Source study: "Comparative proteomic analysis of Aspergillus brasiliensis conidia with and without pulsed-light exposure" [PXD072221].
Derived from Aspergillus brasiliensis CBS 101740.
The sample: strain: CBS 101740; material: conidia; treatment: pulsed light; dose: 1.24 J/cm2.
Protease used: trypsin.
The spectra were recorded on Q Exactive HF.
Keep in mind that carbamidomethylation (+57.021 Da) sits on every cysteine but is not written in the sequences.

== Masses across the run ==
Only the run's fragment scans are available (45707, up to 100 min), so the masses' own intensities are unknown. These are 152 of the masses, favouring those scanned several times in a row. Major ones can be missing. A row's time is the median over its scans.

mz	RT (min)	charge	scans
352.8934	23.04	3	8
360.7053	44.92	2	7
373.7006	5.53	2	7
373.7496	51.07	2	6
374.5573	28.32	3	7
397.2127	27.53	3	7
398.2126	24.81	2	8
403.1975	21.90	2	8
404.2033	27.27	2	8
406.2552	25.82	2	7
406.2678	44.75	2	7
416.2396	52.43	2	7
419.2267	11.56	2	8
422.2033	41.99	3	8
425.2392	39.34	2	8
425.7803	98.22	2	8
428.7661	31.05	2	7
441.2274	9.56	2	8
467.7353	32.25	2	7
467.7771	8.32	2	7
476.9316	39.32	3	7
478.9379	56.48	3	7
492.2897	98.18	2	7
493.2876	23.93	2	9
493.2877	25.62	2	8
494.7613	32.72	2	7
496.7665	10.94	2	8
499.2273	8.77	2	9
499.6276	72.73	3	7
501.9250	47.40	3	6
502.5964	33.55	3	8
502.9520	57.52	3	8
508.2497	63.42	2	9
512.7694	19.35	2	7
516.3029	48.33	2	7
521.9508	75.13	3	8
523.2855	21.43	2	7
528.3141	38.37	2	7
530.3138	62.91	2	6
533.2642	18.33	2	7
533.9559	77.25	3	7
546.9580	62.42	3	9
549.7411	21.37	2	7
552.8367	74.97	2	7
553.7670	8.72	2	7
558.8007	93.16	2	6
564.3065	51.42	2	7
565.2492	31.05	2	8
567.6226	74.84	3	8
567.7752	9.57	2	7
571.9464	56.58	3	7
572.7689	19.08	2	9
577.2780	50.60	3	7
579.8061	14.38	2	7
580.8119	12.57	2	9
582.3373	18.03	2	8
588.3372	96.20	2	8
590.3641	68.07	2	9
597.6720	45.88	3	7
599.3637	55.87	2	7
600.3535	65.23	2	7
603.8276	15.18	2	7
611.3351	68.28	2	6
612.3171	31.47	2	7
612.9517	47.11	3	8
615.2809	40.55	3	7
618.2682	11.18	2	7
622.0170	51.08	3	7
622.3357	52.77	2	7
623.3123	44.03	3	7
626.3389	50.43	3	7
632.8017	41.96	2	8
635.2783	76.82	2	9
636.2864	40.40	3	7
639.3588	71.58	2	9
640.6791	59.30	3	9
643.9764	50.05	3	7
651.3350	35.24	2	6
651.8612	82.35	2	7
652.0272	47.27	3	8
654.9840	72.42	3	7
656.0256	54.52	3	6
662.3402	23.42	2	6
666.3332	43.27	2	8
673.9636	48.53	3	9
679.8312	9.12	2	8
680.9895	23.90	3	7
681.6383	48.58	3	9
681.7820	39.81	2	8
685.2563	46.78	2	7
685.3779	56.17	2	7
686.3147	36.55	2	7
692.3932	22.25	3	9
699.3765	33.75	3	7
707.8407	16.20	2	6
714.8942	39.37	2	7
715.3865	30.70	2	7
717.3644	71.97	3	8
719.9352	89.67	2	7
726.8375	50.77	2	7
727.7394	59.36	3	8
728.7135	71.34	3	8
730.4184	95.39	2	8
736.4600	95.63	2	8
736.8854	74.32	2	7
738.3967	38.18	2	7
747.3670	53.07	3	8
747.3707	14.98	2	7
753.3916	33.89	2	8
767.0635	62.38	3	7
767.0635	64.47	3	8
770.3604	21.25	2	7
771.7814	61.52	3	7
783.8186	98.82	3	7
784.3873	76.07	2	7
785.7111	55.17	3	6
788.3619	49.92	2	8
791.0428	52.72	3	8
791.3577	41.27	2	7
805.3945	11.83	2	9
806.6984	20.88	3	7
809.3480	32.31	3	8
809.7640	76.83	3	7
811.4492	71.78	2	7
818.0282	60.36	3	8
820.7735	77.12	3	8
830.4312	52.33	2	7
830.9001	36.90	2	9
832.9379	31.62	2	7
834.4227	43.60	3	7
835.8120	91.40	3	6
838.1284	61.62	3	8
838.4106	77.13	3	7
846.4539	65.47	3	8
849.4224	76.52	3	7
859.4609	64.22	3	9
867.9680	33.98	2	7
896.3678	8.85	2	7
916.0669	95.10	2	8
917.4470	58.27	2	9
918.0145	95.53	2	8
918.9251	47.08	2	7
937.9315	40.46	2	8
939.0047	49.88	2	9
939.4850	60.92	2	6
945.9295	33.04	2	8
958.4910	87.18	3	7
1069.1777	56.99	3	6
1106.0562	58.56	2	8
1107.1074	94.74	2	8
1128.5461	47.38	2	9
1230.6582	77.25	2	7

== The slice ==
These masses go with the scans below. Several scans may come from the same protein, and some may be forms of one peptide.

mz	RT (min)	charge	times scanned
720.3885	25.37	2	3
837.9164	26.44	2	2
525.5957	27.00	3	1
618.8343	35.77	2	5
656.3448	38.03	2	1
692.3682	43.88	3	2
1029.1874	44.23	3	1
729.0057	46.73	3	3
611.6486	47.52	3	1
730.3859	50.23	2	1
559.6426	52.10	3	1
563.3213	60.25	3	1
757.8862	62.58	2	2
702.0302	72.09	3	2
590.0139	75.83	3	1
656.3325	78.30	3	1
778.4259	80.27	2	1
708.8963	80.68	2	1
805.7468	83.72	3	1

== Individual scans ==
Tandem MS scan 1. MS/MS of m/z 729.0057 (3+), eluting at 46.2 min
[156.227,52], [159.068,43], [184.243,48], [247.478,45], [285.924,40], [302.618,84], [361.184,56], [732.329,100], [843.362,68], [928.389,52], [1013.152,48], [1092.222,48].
Plausible peptides:
  ELQPSEEDVNAIQGAGADEGR | 0.60
  another sequence or form | 0.40
Source protein: Bactericidal permeability-increasing protein (ASPBRDRAFT_136066, A0A1L9U708), if the peptide is right
Ion assignments:
- y3, 361.184
- y8, 732.329
- y9-NH3, 843.362
- b8, 928.389

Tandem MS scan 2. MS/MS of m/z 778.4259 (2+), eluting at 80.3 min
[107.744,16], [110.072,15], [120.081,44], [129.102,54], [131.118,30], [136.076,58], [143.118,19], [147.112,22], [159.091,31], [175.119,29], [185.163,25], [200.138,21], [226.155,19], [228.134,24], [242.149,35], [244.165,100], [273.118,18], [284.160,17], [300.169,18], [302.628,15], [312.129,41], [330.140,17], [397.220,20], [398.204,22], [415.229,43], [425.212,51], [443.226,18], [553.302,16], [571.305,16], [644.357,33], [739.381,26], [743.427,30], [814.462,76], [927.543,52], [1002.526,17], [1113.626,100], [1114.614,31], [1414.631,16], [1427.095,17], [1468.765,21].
Plausible peptides:
  GGTGGIWIAVADTLPK | 0.99
Source protein: Amine oxidase domain-containing protein (ASPBRDRAFT_38309, A0A1L9UWC2)
Ion assignments:
- y1-H2O, 129.102
- y1, 147.112
- imm W, 159.091
- y2-H2O, 226.155
- internal-GGI, 228.134
- internal-AVA, 242.149
- y2, 244.165
- b4, 273.118
- internal-IW, 300.169
- b5-H2O, 312.129
- b5, 330.140
- a6, 415.229
- b6-H2O, 425.212
- b6, 443.226
- y6, 644.357
- y7, 743.427
- y8, 814.462
- y9, 927.543
- y10, 1113.626

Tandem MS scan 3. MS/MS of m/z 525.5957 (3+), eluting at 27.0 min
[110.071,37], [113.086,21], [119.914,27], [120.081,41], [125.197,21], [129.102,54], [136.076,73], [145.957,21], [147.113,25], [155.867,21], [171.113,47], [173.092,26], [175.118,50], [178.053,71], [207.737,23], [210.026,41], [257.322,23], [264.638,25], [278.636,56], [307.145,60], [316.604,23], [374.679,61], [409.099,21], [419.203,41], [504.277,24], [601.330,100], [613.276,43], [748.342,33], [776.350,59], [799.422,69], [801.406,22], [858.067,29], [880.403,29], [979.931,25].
Plausible peptides:
  RFDHGYPTPSLER | 0.99
Source protein: Amine oxidase domain-containing protein (ASPBRDRAFT_38309, A0A1L9UWC2)
Ion assignments:
- imm H, 110.071
- imm F, 120.081
- imm Y, 136.076
- y1, 175.118
- b4(2+), 278.636
- b5(2+), 307.145
- b3, 419.203
- y4, 504.277
- y5, 601.330
- b6, 776.350
- y7, 799.422

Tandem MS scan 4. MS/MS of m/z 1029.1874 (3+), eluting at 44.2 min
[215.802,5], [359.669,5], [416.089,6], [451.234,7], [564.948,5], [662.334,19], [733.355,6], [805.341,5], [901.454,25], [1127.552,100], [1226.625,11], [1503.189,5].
Plausible peptides:
  HASVPGADLGQGGSQHGQRITQAPGEDRTR selected as M+2 | 0.40
  another sequence or form | 0.60
Source protein: MICOS complex subunit MIC60 (ASPBRDRAFT_75860, A0A1L9UHW4), if the peptide is right
Ion assignments:
- y8(2+), 451.234
- y6, 733.355
- y8, 901.454
- b23(2+), 1127.552
- y11-NH3, 1226.625

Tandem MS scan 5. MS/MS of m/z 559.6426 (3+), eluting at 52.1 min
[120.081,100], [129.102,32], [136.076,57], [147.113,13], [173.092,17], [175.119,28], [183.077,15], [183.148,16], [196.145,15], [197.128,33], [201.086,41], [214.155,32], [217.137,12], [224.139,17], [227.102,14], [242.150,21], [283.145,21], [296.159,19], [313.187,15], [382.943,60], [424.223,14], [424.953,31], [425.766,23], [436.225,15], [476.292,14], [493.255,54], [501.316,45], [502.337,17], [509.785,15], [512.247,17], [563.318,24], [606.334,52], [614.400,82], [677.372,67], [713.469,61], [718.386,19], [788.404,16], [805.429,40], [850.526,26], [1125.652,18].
Plausible peptides:
  QLFYSSTHVIGVGIR | 0.99
Source protein: Amine oxidase domain-containing protein (ASPBRDRAFT_38309, A0A1L9UWC2)
Ion assignments:
- imm F, 120.081
- imm Y, 136.076
- y1, 175.119
- a2, 214.155
- b2-H2O, 224.139
- b2, 242.150
- internal-LFY, 424.223
- y8(2+), 425.766
- y9(2+), 476.292
- y5, 501.316
- y11(2+), 563.318
- y6, 614.400
- y7, 713.469
- y13(2+), 718.386
- y8, 850.526
- y11, 1125.652

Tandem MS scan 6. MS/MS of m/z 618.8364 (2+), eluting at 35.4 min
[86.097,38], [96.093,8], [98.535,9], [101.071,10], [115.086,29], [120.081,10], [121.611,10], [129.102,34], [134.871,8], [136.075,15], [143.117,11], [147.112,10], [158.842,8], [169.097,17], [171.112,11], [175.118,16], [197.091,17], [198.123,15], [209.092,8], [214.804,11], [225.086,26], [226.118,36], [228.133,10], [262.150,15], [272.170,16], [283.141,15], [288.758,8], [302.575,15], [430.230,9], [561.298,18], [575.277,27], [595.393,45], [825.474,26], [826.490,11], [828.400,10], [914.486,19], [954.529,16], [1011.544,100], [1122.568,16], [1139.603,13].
Plausible peptides:
  PQGETEPLLPR | 0.90
Source protein: Bactericidal permeability-increasing protein (ASPBRDRAFT_136066, A0A1L9U708)
Ion assignments:
- imm L/I, 86.097
- imm Q, 101.071
- y1, 175.118
- a2, 198.123
- b2-NH3, 209.092
- b2, 226.118
- y2, 272.170
- b3, 283.141
- y10-H2O(2+), 561.298
- y5, 595.393
- y7, 825.474
- y8, 954.529
- y9, 1011.544
- y10-NH3, 1122.568
- y10, 1139.603

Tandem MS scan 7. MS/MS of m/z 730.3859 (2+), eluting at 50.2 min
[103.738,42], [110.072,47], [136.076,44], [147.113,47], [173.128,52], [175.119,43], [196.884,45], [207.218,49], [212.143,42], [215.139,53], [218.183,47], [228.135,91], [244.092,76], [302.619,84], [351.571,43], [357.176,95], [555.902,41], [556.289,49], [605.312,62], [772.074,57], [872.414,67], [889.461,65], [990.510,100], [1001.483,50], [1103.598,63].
Plausible peptides:
  LNELTANVSELEK | 0.99
Source protein: MICOS complex subunit MIC60 (ASPBRDRAFT_75860, A0A1L9UHW4)
Ion assignments:
- y1, 147.113
- b2, 228.135
- b3, 357.176
- y5, 605.312
- y8, 889.461
- y9, 990.510
- y10, 1103.598

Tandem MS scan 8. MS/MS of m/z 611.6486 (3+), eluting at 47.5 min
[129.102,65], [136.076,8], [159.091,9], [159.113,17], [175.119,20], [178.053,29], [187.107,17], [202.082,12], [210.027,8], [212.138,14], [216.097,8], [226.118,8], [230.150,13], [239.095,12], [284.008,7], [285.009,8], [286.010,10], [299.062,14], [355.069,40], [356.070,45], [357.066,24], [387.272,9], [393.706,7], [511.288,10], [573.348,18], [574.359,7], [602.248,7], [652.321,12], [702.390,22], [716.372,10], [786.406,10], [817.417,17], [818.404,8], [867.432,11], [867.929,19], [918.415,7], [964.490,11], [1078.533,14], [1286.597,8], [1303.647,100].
Plausible peptides:
  VSNTKPQNFDEWIVR | 0.99
Source protein: Amine oxidase domain-containing protein (ASPBRDRAFT_38309, A0A1L9UWC2)
Ion assignments:
- imm W, 159.091
- a2, 159.113
- y1, 175.119
- b2, 187.107
- internal-SN, 202.082
- internal-TK-H2O, 212.138
- internal-NT, 216.097
- internal-PQ, 226.118
- internal-TK, 230.150
- y3, 387.272
- y4, 573.348
- y10(2+), 652.321
- y5, 702.390
- y11(2+), 716.372
- y6, 817.417
- y14(2+), 867.432
- y14(2+) 13C, 867.929
- y7, 964.490
- y8, 1078.533
- y10-NH3, 1286.597
- y10, 1303.647

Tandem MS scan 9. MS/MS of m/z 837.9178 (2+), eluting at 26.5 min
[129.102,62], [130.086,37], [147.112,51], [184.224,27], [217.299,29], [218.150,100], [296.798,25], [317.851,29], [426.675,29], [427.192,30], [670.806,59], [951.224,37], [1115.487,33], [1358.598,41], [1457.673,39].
Plausible peptides:
  SAGNEELREEAATVAK | 0.90
Source protein: Bactericidal permeability-increasing protein (ASPBRDRAFT_136066, A0A1L9U708)
Ion assignments:
- y1-H2O, 129.102
- y1-NH3, 130.086
- y1, 147.112
- y2, 218.150
- b13-H2O(2+), 670.806
- b10, 1115.487
- b13, 1358.598
- b14, 1457.673

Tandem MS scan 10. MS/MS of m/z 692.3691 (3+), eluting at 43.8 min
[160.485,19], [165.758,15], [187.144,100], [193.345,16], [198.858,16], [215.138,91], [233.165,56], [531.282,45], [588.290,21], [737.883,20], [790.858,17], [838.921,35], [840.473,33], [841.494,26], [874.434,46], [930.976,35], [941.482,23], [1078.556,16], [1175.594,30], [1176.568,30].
Plausible peptides:
  TLLASDVLSPHTHDVGTVGR | 0.90
Source protein: Bactericidal permeability-increasing protein (ASPBRDRAFT_136066, A0A1L9U708)
Ion assignments:
- a2, 187.144
- b2, 215.138
- y11(2+), 588.290
- y14(2+), 737.883
- y16(2+), 838.921
- y17(2+), 874.434
- y18(2+), 930.976
- y9, 941.482
- y10, 1078.556
- y11, 1175.594

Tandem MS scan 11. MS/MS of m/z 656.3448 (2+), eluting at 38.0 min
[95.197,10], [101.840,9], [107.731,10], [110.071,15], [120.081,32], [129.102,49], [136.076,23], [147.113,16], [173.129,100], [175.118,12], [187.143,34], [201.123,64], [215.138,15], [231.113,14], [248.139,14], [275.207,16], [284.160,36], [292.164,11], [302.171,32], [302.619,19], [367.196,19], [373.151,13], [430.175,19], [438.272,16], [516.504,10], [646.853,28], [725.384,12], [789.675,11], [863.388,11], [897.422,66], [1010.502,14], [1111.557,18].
Plausible peptides:
  TVTLGDGTTVGYK | 0.99
Source protein: Amine oxidase domain-containing protein (ASPBRDRAFT_38309, A0A1L9UWC2)
Ion assignments:
- y1-H2O, 129.102
- imm Y, 136.076
- y1, 147.113
- a2, 173.129
- internal-TL-CO, 187.143
- b2, 201.123
- internal-TL, 215.138
- b3-H2O, 284.160
- y2-H2O, 292.164
- b3, 302.171
- y3, 367.196
- y7, 725.384
- y9, 897.422
- y10, 1010.502
- y11, 1111.557

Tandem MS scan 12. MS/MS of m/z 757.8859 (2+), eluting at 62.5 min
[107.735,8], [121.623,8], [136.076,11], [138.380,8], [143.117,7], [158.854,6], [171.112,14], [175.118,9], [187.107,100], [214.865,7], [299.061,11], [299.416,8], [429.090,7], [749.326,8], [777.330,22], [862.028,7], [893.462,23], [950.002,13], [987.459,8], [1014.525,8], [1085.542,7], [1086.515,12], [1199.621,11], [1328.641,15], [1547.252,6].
Plausible peptides: no confident match

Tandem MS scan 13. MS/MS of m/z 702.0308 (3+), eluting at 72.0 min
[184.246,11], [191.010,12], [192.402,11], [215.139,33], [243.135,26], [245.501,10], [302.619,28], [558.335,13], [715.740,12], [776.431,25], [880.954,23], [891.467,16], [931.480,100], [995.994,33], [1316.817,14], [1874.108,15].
Plausible peptides:
  IETGSNIRQDVDAFLAQAR | 0.90
Source protein: Bactericidal permeability-increasing protein (ASPBRDRAFT_136066, A0A1L9U708)
Ion assignments:
- a2, 215.139
- b2, 243.135
- y5, 558.335
- y7, 776.431
- y16(2+), 880.954
- y8, 891.467
- y17(2+), 931.480
- y18(2+), 995.994

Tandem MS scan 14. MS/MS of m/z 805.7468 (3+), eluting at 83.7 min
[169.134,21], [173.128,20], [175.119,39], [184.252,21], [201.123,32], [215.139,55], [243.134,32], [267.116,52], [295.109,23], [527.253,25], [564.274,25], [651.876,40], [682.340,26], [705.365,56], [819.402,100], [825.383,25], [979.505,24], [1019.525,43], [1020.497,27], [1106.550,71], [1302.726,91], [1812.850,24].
Plausible peptides:
  ELAAEDPVVEAAISSINPAAYQR selected as M+1 | 0.90
Source protein: MICOS complex subunit MIC60 (ASPBRDRAFT_75860, A0A1L9UHW4)
Ion assignments:
- internal-IS-CO, 173.128
- y1, 175.119
- internal-IS, 201.123
- a2, 215.139
- b2, 243.134
- y6, 705.365
- y7, 819.402
- b8, 825.383
- y9, 1019.525
- y10, 1106.550

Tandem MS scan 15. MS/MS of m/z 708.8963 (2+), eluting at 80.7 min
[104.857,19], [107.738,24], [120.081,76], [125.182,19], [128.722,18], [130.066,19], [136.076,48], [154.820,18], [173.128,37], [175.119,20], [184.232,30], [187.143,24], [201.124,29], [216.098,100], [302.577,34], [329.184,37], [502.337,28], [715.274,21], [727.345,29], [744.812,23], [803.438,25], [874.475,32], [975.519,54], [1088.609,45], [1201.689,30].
Plausible peptides:
  SQLLTAWDTLIR | 0.99
Source protein: Aldehyde dehydrogenase domain-containing protein (ASPBRDRAFT_33549, A0A1L9U9A8)
Ion assignments:
- y1, 175.119
- b2, 216.098
- b3, 329.184
- y4, 502.337
- y6, 803.438
- y7, 874.475
- y8, 975.519
- y9, 1088.609
- y10, 1201.689

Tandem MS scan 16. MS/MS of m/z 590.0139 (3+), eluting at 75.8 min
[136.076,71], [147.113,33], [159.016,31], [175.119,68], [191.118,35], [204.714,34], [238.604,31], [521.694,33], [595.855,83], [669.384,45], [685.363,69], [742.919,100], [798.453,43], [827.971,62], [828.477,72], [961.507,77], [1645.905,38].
Plausible peptides:
  LGLFFPRPEIVPNLR | 0.90
Source protein: Xylulose kinase (ASPBRDRAFT_206371, A0A1L9ULA2)
Ion assignments:
- y1, 175.119
- y10(2+), 595.855
- y11(2+), 669.384
- y12(2+), 742.919
- y14(2+), 827.971
- y14(2+) 13C, 828.477

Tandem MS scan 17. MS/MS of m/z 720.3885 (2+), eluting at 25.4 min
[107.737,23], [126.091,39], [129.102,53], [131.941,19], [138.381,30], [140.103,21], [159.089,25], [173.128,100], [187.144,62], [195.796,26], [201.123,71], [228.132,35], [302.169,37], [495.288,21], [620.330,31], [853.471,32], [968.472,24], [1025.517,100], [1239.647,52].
Against scan 11, the neutral mass is about 128.09 Da heavier. Shared peaks include that scan's b2 and b3. Shifted by that mass: scan 11's y3 to 495.288 (y4 here), y7 to 853.471 (y8 here), y9 to 1025.517 (y10 here), y11 to 1239.647 (y12 here).
Plausible peptides:
  TVTLGDGTTVGYKK | 0.90
Source protein: Amine oxidase domain-containing protein (ASPBRDRAFT_38309, A0A1L9UWC2)
Ion assignments:
- y1-H2O, 129.102
- a2, 173.128
- b2, 201.123
- b3, 302.169
- y4, 495.288
- y12(2+), 620.330
- y8, 853.471
- y10, 1025.517
- y12, 1239.647

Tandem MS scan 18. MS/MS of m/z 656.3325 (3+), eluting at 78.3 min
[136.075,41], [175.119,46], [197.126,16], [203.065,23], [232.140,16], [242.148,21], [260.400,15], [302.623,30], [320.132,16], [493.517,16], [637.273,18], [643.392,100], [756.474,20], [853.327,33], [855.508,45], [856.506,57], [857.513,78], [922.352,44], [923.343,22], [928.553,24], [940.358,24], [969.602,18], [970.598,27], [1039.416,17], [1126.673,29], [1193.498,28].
Plausible peptides:
  DRSDYTDSVATLGQLLGR | 0.90
Source protein: Bactericidal permeability-increasing protein (ASPBRDRAFT_136066, A0A1L9U708)
Ion assignments:
- imm Y, 136.075
- y1, 175.119
- internal-SD, 203.065
- y2, 232.140
- internal-QL, 242.148
- y6, 643.392
- y7, 756.474
- b7, 853.327
- y8, 857.513
- b8-H2O, 922.352
- b8-NH3, 923.343
- y9, 928.553
- b8, 940.358
- b9, 1039.416
- b11-H2O, 1193.498

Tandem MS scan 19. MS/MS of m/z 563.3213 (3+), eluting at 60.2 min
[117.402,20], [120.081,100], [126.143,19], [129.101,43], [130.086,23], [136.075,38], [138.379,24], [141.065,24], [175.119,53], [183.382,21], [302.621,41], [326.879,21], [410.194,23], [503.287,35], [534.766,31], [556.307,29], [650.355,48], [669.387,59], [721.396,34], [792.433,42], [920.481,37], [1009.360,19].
Plausible peptides:
  KIAENIVQAAFTLNR | 0.99
Source protein: Bactericidal permeability-increasing protein (ASPBRDRAFT_136066, A0A1L9U708)
Ion assignments:
- imm F, 120.081
- y1, 175.119
- y4, 503.287
- b5, 556.307
- y5, 650.355
- b6, 669.387
- y6, 721.396
- y7, 792.433
- y8, 920.481

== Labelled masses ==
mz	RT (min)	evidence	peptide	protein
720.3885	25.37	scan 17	TVTLGDGTTVGYKK	Amine oxidase domain-containing protein (A0A1L9UWC2)
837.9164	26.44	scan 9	SAGNEELREEAATVAK	Bactericidal permeability-increasing protein (A0A1L9U708)
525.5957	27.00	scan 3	RFDHGYPTPSLER	Amine oxidase domain-containing protein (A0A1L9UWC2)
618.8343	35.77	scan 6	PQGETEPLLPR	Bactericidal permeability-increasing protein (A0A1L9U708)
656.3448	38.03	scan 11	TVTLGDGTTVGYK	Amine oxidase domain-containing protein (A0A1L9UWC2)
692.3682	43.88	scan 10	TLLASDVLSPHTHDVGTVGR	Bactericidal permeability-increasing protein (A0A1L9U708)
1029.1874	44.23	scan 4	HASVPGADLGQGGSQHGQRITQAPGEDRTR selected as M+2 (only a guess)	MICOS complex subunit MIC60 (A0A1L9UHW4), if the peptide is right
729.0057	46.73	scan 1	ELQPSEEDVNAIQGAGADEGR (uncertain)	Bactericidal permeability-increasing protein (A0A1L9U708), if the peptide is right
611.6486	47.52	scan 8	VSNTKPQNFDEWIVR	Amine oxidase domain-containing protein (A0A1L9UWC2)
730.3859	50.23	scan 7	LNELTANVSELEK	MICOS complex subunit MIC60 (A0A1L9UHW4)
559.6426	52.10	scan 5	QLFYSSTHVIGVGIR	Amine oxidase domain-containing protein (A0A1L9UWC2)
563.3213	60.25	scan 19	KIAENIVQAAFTLNR	Bactericidal permeability-increasing protein (A0A1L9U708)
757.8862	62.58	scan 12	unknown	-
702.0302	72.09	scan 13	IETGSNIRQDVDAFLAQAR	Bactericidal permeability-increasing protein (A0A1L9U708)
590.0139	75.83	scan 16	LGLFFPRPEIVPNLR	Xylulose kinase (A0A1L9ULA2)
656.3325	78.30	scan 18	DRSDYTDSVATLGQLLGR	Bactericidal permeability-increasing protein (A0A1L9U708)
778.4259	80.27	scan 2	GGTGGIWIAVADTLPK	Amine oxidase domain-containing protein (A0A1L9UWC2)
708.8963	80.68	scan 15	SQLLTAWDTLIR	Aldehyde dehydrogenase domain-containing protein (A0A1L9U9A8)
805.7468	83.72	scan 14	ELAAEDPVVEAAISSINPAAYQR selected as M+1	MICOS complex subunit MIC60 (A0A1L9UHW4)

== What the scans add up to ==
- Scans 2, 3, 5, 8, 11 and 17: 6 peptides of Amine oxidase domain-containing protein (ASPBRDRAFT_38309, A0A1L9UWC2). These scans cover residues 156-170, 238-253, 273-286, 311-325 and 436-448 of its 532 residues.
- Scans 6, 9, 10, 13, 18 and 19: 6 peptides of Bactericidal permeability-increasing protein (ASPBRDRAFT_136066, A0A1L9U708). These scans cover residues 2-12, 53-72, 203-218, 260-277, 381-399 and 621-635 of its 735 residues. Scan 1 may belong here too.
- Scans 7 and 14: 2 peptides of MICOS complex subunit MIC60 (ASPBRDRAFT_75860, A0A1L9UHW4). These scans cover residues 432-444 and 491-513 of its 1825 residues. Scan 4 may belong here too.